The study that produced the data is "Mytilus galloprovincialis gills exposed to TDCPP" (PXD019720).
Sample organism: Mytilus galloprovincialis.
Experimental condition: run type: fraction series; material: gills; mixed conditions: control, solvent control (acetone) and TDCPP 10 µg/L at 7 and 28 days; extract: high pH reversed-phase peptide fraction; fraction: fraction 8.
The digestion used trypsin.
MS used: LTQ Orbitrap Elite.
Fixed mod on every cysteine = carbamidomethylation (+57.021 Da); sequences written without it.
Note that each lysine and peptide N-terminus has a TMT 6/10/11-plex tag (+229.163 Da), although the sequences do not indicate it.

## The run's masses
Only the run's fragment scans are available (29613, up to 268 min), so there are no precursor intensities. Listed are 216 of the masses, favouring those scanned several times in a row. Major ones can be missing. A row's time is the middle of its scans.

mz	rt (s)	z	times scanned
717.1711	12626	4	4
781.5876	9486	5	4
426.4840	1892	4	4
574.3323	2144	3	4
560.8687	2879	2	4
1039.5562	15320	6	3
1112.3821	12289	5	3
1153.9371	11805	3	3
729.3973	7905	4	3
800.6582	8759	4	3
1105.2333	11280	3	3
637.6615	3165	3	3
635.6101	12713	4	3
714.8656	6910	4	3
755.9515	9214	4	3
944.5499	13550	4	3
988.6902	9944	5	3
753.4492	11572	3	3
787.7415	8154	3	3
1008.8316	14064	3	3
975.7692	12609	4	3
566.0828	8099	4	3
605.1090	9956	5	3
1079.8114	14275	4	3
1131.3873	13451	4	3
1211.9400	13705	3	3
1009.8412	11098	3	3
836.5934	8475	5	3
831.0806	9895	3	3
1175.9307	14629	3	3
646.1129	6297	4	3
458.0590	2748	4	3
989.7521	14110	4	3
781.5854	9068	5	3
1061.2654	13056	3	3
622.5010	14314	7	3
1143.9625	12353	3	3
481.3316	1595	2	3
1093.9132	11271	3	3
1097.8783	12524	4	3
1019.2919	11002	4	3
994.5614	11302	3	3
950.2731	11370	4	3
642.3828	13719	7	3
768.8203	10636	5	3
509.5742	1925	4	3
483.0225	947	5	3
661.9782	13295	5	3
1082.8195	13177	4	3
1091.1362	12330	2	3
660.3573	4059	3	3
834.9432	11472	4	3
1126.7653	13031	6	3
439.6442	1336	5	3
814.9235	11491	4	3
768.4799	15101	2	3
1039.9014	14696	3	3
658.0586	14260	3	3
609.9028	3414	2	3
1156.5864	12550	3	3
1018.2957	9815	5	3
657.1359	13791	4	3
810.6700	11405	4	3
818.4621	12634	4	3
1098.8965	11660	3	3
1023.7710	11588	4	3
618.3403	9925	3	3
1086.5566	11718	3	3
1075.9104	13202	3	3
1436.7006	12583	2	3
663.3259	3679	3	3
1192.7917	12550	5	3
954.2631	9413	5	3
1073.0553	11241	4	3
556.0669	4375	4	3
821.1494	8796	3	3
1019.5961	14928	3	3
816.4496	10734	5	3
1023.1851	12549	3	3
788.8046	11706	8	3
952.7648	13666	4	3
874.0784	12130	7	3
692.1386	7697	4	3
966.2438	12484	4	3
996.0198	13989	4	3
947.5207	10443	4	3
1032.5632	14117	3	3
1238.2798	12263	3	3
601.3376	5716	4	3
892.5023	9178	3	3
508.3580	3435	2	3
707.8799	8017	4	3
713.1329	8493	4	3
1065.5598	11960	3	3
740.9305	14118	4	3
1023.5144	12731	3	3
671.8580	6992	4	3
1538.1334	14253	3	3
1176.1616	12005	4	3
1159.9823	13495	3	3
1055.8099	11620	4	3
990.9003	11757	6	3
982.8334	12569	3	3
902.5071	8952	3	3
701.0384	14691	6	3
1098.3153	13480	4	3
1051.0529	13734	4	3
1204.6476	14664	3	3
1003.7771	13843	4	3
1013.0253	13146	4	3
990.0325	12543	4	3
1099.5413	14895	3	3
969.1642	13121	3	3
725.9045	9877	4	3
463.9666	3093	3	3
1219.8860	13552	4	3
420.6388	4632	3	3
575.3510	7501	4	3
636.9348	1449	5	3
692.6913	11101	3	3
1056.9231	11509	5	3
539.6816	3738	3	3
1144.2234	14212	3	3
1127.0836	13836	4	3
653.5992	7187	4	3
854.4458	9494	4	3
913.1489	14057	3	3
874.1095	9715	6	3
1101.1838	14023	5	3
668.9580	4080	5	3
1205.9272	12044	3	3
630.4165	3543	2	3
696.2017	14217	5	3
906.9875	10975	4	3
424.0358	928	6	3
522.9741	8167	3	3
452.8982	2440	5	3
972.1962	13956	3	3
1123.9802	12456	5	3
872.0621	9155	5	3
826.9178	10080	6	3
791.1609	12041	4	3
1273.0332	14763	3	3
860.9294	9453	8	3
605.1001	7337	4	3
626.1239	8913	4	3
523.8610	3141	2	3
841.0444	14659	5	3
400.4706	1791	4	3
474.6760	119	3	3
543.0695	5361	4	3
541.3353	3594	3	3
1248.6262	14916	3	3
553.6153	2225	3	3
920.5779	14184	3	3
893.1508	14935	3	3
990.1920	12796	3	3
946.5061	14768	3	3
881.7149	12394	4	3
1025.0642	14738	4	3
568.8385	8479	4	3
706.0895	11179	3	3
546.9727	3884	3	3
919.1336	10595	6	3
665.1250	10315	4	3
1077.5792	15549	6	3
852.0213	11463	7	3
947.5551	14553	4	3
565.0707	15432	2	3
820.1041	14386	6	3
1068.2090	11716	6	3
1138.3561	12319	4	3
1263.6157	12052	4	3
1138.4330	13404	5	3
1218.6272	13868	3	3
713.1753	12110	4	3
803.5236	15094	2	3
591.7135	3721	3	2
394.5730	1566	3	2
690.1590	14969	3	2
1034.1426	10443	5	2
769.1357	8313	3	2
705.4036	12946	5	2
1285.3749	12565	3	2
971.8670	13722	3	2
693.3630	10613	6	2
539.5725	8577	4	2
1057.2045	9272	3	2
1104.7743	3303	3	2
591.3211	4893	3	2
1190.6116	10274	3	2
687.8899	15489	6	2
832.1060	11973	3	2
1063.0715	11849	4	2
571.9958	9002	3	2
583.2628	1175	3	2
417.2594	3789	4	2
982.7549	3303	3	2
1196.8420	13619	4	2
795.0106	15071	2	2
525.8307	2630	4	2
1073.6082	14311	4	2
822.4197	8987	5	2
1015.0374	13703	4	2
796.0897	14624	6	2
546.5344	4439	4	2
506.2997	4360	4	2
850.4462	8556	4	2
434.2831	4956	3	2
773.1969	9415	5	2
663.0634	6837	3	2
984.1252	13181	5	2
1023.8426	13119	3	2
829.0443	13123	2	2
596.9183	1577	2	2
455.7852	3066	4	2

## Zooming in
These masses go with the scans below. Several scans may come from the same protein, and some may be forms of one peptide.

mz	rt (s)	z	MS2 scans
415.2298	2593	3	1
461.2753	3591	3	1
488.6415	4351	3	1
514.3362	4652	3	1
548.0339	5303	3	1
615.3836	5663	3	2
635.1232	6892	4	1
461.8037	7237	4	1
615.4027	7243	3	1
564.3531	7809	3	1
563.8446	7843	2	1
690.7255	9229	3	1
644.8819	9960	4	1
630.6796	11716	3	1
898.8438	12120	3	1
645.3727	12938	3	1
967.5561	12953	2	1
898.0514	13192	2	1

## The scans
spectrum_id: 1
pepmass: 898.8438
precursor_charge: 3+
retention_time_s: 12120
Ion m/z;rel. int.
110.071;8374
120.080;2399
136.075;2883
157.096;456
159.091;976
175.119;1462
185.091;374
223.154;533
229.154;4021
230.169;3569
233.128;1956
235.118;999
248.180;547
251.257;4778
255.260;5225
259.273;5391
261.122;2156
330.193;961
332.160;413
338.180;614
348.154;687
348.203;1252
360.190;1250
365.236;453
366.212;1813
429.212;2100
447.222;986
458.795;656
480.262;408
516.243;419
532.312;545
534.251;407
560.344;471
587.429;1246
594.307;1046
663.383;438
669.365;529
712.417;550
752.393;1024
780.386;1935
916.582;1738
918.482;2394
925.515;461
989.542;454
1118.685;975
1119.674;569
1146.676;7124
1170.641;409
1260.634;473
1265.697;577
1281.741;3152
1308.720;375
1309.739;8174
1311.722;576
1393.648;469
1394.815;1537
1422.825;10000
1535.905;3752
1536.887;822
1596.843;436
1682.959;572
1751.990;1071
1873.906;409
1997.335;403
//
Matched peaks: 110.07 (immonium H); 120.08 (immonium F); 136.08 (immonium Y); 157.10 (int. SP-28); 185.09 (int. SP); 229.15 (y2); 230.17 (whole tag); 233.13 (int. PY-28); 235.12 (int. HP); 261.12 (int. PY); 332.16 (int. FSP); 338.18 (int. SIH); 348.15 (int. SPY); 348.20 (y3-18); 360.19 (int. PYV); 366.21 (y3); 447.22 (int. SPYV); 458.80 (b4(2+)); 587.43 (b1); 916.58 (b4); 925.52 (y8); 1118.69 (a6); 1146.68 (b6); 1281.74 (a7); 1309.74 (b7); 1422.83 (b8); 1535.91 (b9); 1682.96 (b10); 1751.99 (b11-18)
Peptide call: KITDTEYLIFSPYVSIHPL 0.99
Source protein: Galectin (MGAL_10B059578, A0A8B6BXH8)

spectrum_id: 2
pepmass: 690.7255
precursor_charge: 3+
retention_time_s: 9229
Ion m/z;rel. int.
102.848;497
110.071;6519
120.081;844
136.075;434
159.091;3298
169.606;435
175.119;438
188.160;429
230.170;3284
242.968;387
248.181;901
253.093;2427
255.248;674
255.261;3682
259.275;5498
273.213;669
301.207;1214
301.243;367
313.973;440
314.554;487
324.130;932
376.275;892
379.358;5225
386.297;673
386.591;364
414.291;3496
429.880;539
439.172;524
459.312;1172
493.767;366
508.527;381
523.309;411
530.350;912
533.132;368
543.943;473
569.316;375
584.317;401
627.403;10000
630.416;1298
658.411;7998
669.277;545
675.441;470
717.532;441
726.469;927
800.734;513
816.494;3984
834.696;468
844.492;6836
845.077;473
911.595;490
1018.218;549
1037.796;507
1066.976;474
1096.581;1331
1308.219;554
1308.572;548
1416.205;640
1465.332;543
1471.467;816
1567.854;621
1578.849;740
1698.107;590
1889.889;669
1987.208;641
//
Matched peaks: 110.07 (immonium H); 120.08 (immonium F); 159.09 (immonium W); 230.17 (whole tag); 273.21 (a1); 301.21 (b1); 324.13 (int. HDA); 376.28 (y1); 386.30 (a2); 414.29 (b2); 439.17 (int. WHD); 459.31 (y2-64); 523.31 (y2); 530.35 (y3-64); 627.40 (y4-64); 630.42 (a4); 658.41 (b4); 726.47 (y5-64); 816.49 (a5); 844.49 (b5); 1096.58 (b7)
Peptide call: ALPFWHDAIVPAM(ox)K 0.99
Source protein: phosphoglycerate mutase (2,3-diphosphoglycerate-dependent) (MGAL_10B040287, A0A8B6FA55)

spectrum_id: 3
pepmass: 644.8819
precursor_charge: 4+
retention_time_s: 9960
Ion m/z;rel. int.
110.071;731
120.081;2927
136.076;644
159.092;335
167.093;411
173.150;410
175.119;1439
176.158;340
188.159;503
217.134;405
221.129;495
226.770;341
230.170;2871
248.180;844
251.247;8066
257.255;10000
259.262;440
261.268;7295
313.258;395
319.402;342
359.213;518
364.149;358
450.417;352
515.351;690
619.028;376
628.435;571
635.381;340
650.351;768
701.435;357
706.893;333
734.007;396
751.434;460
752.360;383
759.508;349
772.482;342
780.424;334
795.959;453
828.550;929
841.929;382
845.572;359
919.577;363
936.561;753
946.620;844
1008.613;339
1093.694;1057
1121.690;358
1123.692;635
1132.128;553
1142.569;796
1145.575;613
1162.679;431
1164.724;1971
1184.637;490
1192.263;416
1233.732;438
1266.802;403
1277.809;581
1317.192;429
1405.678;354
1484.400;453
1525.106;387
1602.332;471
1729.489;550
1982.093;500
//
Matched peaks: 120.08 (immonium F); 136.08 (immonium Y); 175.12 (y1); 230.17 (whole tag); 359.21 (b1); 364.15 (int. TFD); 515.35 (y2-17); 628.44 (y3-17); 650.35 (b7(2+)); 706.89 (b8(2+)); 828.55 (y5-17); 845.57 (y5); 936.56 (b4); 946.62 (y6); 1093.69 (y7); 1164.72 (y8); 1277.81 (y9)
Peptide call: EKGYTFDIAFTSLLKR 0.99
Source protein: phosphoglycerate mutase (2,3-diphosphoglycerate-dependent) (MGAL_10B040287, A0A8B6FA55)

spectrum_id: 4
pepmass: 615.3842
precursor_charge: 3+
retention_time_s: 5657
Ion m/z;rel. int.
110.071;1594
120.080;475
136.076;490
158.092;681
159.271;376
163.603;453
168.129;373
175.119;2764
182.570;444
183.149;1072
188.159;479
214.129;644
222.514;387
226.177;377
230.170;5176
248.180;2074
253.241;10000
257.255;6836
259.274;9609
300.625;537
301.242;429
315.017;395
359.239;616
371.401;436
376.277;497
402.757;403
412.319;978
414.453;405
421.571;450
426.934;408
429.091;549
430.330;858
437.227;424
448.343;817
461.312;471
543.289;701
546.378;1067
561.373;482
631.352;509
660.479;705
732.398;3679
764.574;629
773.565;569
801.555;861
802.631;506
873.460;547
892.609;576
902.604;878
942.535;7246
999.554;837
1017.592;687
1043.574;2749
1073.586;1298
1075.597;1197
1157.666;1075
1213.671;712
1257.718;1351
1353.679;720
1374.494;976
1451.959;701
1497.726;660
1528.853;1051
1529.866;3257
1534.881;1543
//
Matched peaks: 158.09 (y1-17); 175.12 (y1); 230.17 (whole tag); 359.24 (y3); 543.29 (y5-17); 631.35 (y6); 660.48 (a2); 732.40 (y7); 773.57 (a3); 801.56 (b3); 902.60 (b4); 942.54 (y9); 1043.57 (y10); 1257.72 (y12)
Peptide call: KTITPITANSALR 0.99
Source protein: RRM domain-containing protein (MGAL_10B048552, A0A8B6E7S3)

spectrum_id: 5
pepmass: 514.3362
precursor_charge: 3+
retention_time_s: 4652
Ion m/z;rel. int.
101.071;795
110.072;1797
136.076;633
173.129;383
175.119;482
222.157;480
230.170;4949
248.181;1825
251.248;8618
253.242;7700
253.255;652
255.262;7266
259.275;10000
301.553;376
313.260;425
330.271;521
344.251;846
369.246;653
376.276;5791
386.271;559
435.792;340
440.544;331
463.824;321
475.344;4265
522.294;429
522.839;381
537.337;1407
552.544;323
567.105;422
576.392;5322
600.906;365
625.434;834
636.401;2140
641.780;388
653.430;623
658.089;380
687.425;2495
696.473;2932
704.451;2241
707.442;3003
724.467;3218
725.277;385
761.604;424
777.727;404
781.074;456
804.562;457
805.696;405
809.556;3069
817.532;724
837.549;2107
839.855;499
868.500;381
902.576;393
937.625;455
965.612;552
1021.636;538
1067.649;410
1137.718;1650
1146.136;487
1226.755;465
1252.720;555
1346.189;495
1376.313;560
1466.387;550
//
Matched peaks: 101.07 (immonium Q); 230.17 (whole tag); 376.28 (y1); 386.27 (b1); 475.34 (y2); 537.34 (b3-17); 576.39 (y3); 625.43 (a4); 636.40 (b4-17); 653.43 (b4); 687.43 (y4-17); 696.47 (a5); 704.45 (y4); 707.44 (b5-17); 724.47 (b5); 809.56 (a6); 817.53 (y5); 837.55 (b6); 965.61 (b7); 1137.72 (y9-18)
Peptide call: RPAVALQTVK 0.99
Source protein: RRM domain-containing protein (MGAL_10B048552, A0A8B6E7S3)

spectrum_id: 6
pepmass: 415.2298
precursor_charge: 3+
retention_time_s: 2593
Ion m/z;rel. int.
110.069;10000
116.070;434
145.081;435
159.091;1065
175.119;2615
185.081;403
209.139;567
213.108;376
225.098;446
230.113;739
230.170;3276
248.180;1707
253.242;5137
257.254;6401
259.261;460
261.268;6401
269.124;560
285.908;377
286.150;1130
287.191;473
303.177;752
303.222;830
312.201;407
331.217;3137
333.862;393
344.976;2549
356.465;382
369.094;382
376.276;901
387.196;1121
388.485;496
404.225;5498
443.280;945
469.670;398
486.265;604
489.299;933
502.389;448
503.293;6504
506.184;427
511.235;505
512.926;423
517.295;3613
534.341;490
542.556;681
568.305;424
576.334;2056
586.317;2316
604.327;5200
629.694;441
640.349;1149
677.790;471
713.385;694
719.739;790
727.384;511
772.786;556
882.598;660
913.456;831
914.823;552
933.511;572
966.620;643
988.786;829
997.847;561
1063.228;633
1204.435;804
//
Matched peaks: 110.07 (immonium H); 159.09 (immonium W); 175.12 (y1); 225.10 (int. SH); 230.11 (int. TQ); 230.17 (whole tag); 286.15 (y2-17); 303.18 (y2); 303.22 (a1); 331.22 (b1); 387.20 (y3-17); 404.23 (y3); 486.27 (y4-17); 489.30 (a2); 503.29 (y4); 517.30 (b2); 576.33 (a3); 586.32 (b3-18); 604.33 (b3); 640.35 (y5); 727.38 (y6); 913.46 (y7)
Peptide call: TWSHVTQR 0.99
Source protein: Calcyclin-binding protein (MGAL_10B089095, A0A8B6CEY4)

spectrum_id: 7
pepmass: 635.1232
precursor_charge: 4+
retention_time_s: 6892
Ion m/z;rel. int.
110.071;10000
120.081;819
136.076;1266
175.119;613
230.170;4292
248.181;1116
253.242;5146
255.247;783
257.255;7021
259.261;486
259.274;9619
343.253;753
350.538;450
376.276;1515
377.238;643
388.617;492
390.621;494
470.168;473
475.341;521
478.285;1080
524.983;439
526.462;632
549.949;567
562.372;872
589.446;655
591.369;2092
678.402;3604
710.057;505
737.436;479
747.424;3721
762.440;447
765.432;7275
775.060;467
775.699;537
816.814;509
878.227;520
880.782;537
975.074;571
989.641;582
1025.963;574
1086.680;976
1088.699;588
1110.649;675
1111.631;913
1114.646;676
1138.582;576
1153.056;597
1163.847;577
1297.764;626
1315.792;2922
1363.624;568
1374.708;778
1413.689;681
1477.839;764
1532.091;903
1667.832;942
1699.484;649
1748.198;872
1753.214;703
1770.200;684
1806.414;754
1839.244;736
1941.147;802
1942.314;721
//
Matched peaks: 110.07 (immonium H); 120.08 (immonium F); 136.08 (immonium Y); 230.17 (whole tag); 376.28 (y1); 377.24 (b1); 475.34 (y2); 478.29 (b2); 562.37 (y3); 591.37 (b3); 678.40 (b4); 737.44 (a5); 747.42 (b5-18); 765.43 (b5)
Peptide call: FTLSSHYGATPNKLSVK 0.98
Source protein: Uncharacterized protein (MGAL_10B068679, A0A8B6CG35)

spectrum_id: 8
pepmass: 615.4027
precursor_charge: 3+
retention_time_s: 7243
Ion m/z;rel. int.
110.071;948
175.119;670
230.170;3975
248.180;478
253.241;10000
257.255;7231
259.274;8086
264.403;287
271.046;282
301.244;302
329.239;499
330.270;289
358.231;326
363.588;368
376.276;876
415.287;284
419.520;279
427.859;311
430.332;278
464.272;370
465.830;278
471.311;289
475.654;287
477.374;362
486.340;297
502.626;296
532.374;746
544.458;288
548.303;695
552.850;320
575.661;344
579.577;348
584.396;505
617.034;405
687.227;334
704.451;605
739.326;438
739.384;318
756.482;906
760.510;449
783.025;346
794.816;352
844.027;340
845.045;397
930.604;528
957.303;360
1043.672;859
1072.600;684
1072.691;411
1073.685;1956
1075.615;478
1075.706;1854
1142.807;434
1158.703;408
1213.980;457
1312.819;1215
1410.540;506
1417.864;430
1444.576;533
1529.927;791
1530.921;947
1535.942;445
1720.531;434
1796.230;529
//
Matched peaks: 175.12 (y1); 230.17 (whole tag); 301.24 (a1); 329.24 (b1); 532.37 (y2); 930.60 (y6); 1043.67 (y7); 1158.70 (y8); 1312.82 (b8)
Peptide call: VKDLLGLDKR 0.90
Source protein: Calcyclin-binding protein (MGAL_10B089095, A0A8B6CEY4)

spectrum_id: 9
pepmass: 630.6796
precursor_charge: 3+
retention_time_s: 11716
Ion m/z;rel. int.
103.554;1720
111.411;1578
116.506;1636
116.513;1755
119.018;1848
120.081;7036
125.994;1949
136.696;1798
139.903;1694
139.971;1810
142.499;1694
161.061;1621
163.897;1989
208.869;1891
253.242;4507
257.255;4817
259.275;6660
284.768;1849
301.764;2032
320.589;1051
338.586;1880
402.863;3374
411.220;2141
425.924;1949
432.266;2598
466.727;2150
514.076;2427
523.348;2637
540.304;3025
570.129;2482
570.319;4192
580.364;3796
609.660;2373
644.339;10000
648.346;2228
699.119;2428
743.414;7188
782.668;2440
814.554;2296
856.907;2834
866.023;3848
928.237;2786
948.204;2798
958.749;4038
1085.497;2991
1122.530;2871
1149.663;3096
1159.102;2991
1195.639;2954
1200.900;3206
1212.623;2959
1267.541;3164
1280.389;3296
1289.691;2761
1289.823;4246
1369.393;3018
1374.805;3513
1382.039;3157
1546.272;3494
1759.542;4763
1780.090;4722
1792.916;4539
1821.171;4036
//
Matched peaks: 120.08 (immonium F); 432.27 (b2); 523.35 (y2); 580.36 (y3); 644.34 (b4); 743.41 (b5)
Peptide call: TTPDVIFCFGFK 0.90
Source protein: Small ribosomal subunit protein eS24 (MGAL_10B046296, A0A8B6BL09)

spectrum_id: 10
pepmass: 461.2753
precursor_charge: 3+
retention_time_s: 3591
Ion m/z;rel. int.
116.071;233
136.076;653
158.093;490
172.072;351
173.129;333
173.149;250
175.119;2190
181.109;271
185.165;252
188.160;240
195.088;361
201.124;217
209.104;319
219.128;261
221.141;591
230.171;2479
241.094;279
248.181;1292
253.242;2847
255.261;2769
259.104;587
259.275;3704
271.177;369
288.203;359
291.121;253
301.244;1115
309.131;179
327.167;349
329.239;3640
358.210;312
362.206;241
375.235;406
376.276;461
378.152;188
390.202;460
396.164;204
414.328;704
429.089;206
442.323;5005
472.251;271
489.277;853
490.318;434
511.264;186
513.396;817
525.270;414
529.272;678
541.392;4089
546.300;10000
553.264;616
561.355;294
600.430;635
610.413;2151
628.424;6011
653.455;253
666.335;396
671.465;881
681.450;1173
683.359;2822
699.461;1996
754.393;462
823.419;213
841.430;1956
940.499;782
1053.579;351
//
Matched peaks: 158.09 (y1-17); 172.07 (int. GN); 173.13 (int. SL-28); 175.12 (y1); 181.11 (int. AH-28); 195.09 (int. HG); 201.12 (int. SL); 209.10 (int. AH); 230.17 (whole tag); 241.09 (int. GNS-18); 259.10 (int. GNS); 271.18 (y2-17); 288.20 (y2); 301.24 (a1); 309.13 (int. HGN); 329.24 (b1); 358.21 (y3-17); 375.24 (y3); 396.16 (int. HGNS); 414.33 (a2); 442.32 (b2); 472.25 (y4-17); 489.28 (y4); 513.40 (a3); 529.27 (y5-17); 541.39 (b3); 546.30 (y5); 600.43 (a4); 610.41 (b4-18); 628.42 (b4); 666.34 (y6-17); 671.47 (a5); 681.45 (b5-18); 683.36 (y6); 699.46 (b5); 754.39 (y7); 823.42 (y8-18); 841.43 (y8); 940.50 (y9); 1053.58 (y10)
Peptide call: VIVSAHGNSLR 0.99
Source protein: phosphoglycerate mutase (2,3-diphosphoglycerate-dependent) (MGAL_10B040287, A0A8B6FA55)

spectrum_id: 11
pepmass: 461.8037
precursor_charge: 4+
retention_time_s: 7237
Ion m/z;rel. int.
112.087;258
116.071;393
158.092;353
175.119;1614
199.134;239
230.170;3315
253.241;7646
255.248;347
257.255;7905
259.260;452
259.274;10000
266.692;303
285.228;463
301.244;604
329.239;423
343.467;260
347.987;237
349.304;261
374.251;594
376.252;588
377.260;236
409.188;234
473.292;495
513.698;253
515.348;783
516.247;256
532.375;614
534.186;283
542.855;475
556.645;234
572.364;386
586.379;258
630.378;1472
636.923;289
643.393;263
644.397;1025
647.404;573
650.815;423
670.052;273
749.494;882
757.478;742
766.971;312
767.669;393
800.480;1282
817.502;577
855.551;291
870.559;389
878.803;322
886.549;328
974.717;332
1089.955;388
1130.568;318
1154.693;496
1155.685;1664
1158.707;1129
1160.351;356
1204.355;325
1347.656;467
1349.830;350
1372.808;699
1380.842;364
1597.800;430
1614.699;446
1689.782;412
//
The same neutral mass as scan 8, at another charge and at about the same time. The peaks in common include that scan's b1, y1, y2 and y8.
Matched peaks: 112.09 (immonium R-17); 158.09 (y1-17); 175.12 (y1); 230.17 (whole tag); 266.69 (y2(2+)); 301.24 (a1); 329.24 (b1); 515.35 (y2-17); 532.38 (y2); 542.86 (b6(2+)); 630.38 (y3-17); 647.40 (y3); 800.48 (y5-17); 817.50 (y5); 1158.71 (y8)
Peptide call: VKDLLGLDKR 0.99
Source protein: Calcyclin-binding protein (MGAL_10B089095, A0A8B6CEY4)

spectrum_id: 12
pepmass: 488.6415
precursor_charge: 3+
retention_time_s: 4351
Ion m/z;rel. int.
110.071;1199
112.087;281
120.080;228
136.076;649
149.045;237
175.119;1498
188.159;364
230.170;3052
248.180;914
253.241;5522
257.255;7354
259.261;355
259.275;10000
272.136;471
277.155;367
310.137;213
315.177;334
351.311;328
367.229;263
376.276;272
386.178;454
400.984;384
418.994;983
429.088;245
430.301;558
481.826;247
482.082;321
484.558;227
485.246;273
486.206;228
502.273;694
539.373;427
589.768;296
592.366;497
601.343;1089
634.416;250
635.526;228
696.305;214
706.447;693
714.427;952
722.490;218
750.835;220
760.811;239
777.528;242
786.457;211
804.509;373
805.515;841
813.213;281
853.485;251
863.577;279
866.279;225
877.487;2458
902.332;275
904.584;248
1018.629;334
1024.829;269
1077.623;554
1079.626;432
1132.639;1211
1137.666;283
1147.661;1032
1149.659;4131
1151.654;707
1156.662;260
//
Matched peaks: 112.09 (immonium R-17); 136.08 (immonium Y); 175.12 (y1); 230.17 (whole tag); 272.14 (y2-17); 386.18 (y3-17); 481.83 (b4(2+)); 485.25 (y4-17); 502.27 (y4); 601.34 (y5); 714.43 (y6); 722.49 (a2); 863.58 (b3); 877.49 (y7)
Peptide call: KYLVVNNR 0.99
Source protein: Uncharacterized protein (MGAL_10B068679, A0A8B6CG35)

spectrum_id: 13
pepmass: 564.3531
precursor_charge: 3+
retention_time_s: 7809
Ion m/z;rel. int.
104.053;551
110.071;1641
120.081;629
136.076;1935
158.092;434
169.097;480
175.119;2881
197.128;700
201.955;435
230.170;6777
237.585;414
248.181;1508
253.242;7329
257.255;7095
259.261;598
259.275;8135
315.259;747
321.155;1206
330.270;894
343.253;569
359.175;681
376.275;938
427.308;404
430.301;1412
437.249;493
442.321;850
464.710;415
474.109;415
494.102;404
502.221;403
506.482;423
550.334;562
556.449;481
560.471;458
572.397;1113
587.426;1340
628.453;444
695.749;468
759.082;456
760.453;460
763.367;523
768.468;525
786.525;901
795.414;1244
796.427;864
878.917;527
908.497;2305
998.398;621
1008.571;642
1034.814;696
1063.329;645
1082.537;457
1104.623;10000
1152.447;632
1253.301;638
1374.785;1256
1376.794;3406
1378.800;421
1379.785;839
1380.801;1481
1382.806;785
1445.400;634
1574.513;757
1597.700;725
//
Matched peaks: 104.05 (immonium M); 136.08 (immonium Y); 158.09 (y1-17); 175.12 (y1); 230.17 (whole tag); 321.16 (y2-17); 359.18 (int. LNM); 437.25 (y3); 550.33 (y4); 587.43 (b1); 795.41 (y6); 908.50 (y7); 1104.62 (y9)
Peptide call: KPVLNMLVYR 0.99
Source protein: PDZ domain-containing protein (MGAL_10B071208, A0A8B6CR17)

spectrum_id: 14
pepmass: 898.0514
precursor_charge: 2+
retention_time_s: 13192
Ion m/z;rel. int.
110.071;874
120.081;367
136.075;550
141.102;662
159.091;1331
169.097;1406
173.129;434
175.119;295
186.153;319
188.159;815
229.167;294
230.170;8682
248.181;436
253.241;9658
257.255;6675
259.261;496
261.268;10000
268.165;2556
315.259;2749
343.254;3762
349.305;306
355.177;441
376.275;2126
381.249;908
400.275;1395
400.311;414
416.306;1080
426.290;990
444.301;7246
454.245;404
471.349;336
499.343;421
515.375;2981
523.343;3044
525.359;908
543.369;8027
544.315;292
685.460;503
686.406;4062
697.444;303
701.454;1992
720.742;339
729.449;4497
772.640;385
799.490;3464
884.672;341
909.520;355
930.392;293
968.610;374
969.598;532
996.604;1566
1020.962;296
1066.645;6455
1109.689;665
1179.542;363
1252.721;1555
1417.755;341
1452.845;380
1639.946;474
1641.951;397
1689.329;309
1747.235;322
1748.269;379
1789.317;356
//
Matched peaks: 120.08 (immonium F); 136.08 (immonium Y); 141.10 (int. PA-28); 159.09 (immonium W); 169.10 (int. PA); 230.17 (whole tag); 268.17 (int. PAV); 315.26 (a1); 343.25 (b1); 355.18 (int. WPA); 376.28 (y1); 381.25 (int. PAVL); 416.31 (a2); 426.29 (b2-18); 444.30 (b2); 454.25 (int. VWPA); 515.38 (a3); 523.34 (y2); 525.36 (b3-18); 543.37 (b3); 544.32 (int. PAVLY); 686.41 (y3); 701.45 (a4); 729.45 (b4); 799.49 (y4); 968.61 (a7); 969.60 (y6); 996.60 (b7); 1066.65 (y7); 1109.69 (b8); 1252.72 (y8); 1452.85 (y10)
Peptide call: LTVWPAVLYFK 0.99
Source protein: Mitochondria-eating protein C-terminal domain-containing protein (MGAL_10B048980, A0A8B6BW48)

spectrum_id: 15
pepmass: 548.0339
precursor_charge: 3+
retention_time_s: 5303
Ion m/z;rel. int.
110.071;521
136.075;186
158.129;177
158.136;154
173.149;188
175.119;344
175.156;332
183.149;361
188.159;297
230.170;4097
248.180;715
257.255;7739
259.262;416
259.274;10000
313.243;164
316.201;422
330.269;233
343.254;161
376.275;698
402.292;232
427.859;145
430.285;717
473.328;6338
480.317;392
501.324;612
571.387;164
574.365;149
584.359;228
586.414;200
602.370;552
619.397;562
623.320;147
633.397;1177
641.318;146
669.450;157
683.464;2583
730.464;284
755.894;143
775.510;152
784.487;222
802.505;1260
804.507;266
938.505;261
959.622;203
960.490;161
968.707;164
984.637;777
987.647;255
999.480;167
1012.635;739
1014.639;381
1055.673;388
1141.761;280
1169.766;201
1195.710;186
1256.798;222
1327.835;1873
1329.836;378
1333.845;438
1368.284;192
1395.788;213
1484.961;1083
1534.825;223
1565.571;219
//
Matched peaks: 230.17 (whole tag); 376.28 (y1); 402.29 (a2); 430.29 (b2); 473.33 (y2); 480.32 (b5(2+)); 501.32 (b3); 571.39 (y6(2+)); 584.36 (b4-18); 586.41 (y3); 602.37 (b4); 669.45 (int. TKPI); 683.46 (y4); 959.62 (b5); 1141.76 (y6); 1169.77 (b7)
Peptide call: SLATKPIPK 0.99
Source protein: Mitochondria-eating protein C-terminal domain-containing protein (MGAL_10B048980, A0A8B6BW48)

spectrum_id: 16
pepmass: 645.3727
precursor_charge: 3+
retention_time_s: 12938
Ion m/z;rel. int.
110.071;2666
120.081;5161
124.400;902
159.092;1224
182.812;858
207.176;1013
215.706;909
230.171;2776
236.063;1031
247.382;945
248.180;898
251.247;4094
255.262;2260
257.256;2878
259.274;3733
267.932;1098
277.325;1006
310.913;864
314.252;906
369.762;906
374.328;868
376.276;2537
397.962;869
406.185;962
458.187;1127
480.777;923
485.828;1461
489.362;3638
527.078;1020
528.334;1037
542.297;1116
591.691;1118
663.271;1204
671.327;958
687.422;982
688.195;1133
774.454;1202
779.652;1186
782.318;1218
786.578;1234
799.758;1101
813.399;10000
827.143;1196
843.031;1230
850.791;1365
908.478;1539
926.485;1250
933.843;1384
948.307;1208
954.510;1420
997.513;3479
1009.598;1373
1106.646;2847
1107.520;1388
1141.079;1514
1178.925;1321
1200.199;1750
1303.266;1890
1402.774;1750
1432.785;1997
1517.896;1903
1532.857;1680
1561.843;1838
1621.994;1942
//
Matched peaks: 120.08 (immonium F); 230.17 (whole tag); 376.28 (y1); 489.36 (y2); 813.40 (b5); 908.48 (b6-18); 926.49 (b6); 997.51 (b7)
Peptide call: GYTFDIAFTSLLK 0.90
Source protein: phosphoglycerate mutase (2,3-diphosphoglycerate-dependent) (MGAL_10B040287, A0A8B6FA55)

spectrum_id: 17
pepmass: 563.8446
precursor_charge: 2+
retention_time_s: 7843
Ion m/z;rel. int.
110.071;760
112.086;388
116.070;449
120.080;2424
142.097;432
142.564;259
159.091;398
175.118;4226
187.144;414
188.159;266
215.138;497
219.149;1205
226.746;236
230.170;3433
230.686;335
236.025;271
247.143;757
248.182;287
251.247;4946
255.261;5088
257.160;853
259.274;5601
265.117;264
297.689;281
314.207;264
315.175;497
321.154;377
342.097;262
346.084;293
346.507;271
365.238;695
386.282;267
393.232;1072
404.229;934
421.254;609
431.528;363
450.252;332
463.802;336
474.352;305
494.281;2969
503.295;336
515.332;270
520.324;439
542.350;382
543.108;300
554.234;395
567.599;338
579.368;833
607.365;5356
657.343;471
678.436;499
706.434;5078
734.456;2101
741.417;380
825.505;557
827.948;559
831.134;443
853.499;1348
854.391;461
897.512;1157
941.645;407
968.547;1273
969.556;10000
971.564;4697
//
Matched peaks: 112.09 (immonium R-17); 120.08 (immonium F); 175.12 (y1); 230.17 (whole tag); 257.16 (y2-17); 314.21 (int. TIV); 365.24 (a1); 393.23 (b1); 404.23 (y3-17); 421.25 (y3); 494.28 (b2); 503.30 (y4-17); 520.32 (y4); 579.37 (a3); 607.37 (b3); 678.44 (a4); 706.43 (b4); 734.46 (y6); 825.51 (a5); 853.50 (b5)
Peptide call: YTIVFVR 0.99
Source protein: phosphoglycerate mutase (2,3-diphosphoglycerate-dependent) (MGAL_10B040287, A0A8B6FA55)

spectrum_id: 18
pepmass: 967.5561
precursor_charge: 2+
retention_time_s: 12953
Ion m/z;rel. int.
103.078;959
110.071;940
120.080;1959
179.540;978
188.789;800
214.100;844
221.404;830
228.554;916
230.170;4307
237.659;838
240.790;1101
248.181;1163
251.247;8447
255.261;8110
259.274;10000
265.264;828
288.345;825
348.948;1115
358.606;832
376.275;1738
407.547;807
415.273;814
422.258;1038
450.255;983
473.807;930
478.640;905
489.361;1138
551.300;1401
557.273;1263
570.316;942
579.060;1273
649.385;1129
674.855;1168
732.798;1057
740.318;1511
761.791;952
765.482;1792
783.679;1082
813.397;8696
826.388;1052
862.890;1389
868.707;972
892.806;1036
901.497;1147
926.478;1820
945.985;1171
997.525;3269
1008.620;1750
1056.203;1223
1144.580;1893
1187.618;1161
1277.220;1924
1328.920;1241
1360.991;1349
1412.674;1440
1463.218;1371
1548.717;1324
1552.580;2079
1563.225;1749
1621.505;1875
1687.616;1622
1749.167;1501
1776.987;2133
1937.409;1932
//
Same neutral mass as scan 16, in a different charge state and at about the same time. Recurring here: scan 16's b5, b6, b7, y1 and y2.
Matched peaks: 120.08 (immonium F); 230.17 (whole tag); 376.28 (y1); 422.26 (a2); 450.26 (b2); 489.36 (y2); 551.30 (b3); 813.40 (b5); 926.48 (b6); 997.53 (b7); 1008.62 (y7); 1144.58 (b8)
Peptide call: GYTFDIAFTSLLK 0.99
Source protein: phosphoglycerate mutase (2,3-diphosphoglycerate-dependent) (MGAL_10B040287, A0A8B6FA55)

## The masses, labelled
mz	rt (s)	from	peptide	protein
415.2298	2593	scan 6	TWSHVTQR	Calcyclin-binding protein (A0A8B6CEY4)
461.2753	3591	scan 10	VIVSAHGNSLR	phosphoglycerate mutase (2,3-diphosphoglycerate-dependent) (A0A8B6FA55)
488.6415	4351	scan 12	KYLVVNNR	Uncharacterized protein (A0A8B6CG35)
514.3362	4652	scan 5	RPAVALQTVK	RRM domain-containing protein (A0A8B6E7S3)
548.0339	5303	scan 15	SLATKPIPK	Mitochondria-eating protein C-terminal domain-containing protein (A0A8B6BW48)
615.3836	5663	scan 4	KTITPITANSALR	RRM domain-containing protein (A0A8B6E7S3)
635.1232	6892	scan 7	FTLSSHYGATPNKLSVK	Uncharacterized protein (A0A8B6CG35)
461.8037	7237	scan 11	VKDLLGLDKR	Calcyclin-binding protein (A0A8B6CEY4)
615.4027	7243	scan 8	VKDLLGLDKR	Calcyclin-binding protein (A0A8B6CEY4)
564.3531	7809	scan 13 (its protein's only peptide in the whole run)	KPVLNMLVYR	PDZ domain-containing protein (A0A8B6CR17) (rests on one peptide)
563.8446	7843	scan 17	YTIVFVR	phosphoglycerate mutase (2,3-diphosphoglycerate-dependent) (A0A8B6FA55)
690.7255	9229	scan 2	ALPFWHDAIVPAM(ox)K	phosphoglycerate mutase (2,3-diphosphoglycerate-dependent) (A0A8B6FA55)
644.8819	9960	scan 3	EKGYTFDIAFTSLLKR	phosphoglycerate mutase (2,3-diphosphoglycerate-dependent) (A0A8B6FA55)
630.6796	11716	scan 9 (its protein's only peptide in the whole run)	TTPDVIFCFGFK	Small ribosomal subunit protein eS24 (A0A8B6BL09) (rests on one peptide)
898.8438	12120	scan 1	KITDTEYLIFSPYVSIHPL	Galectin (A0A8B6BXH8)
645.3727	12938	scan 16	GYTFDIAFTSLLK	phosphoglycerate mutase (2,3-diphosphoglycerate-dependent) (A0A8B6FA55)
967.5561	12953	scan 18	GYTFDIAFTSLLK	phosphoglycerate mutase (2,3-diphosphoglycerate-dependent) (A0A8B6FA55)
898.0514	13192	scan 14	LTVWPAVLYFK	Mitochondria-eating protein C-terminal domain-containing protein (A0A8B6BW48)

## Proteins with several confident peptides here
- Scans 2, 3, 10, 16, 17 and 18: 5 peptides of phosphoglycerate mutase (2,3-diphosphoglycerate-dependent) (MGAL_10B040287, A0A8B6FA55). These scans cover residues 4-10, 47-62, 161-174 and 179-189 of its 251 residues.
- Scans 4 and 5: 2 peptides of RRM domain-containing protein (MGAL_10B048552, A0A8B6E7S3). These scans cover residues 154-163 and 205-217 of its 379 residues.
- Scans 6, 8 and 11: 2 peptides of Calcyclin-binding protein (MGAL_10B089095, A0A8B6CEY4). These scans cover residues 27-36 and 160-167 of its 224 residues.
- Scans 7 and 12: 2 peptides of Uncharacterized protein (MGAL_10B068679, A0A8B6CG35). These scans cover residues 83-90 and 110-126 of its 209 residues.
- Scans 14 and 15: 2 peptides of Mitochondria-eating protein C-terminal domain-containing protein (MGAL_10B048980, A0A8B6BW48). These scans cover residues 279-287 and 560-570 of its 583 residues.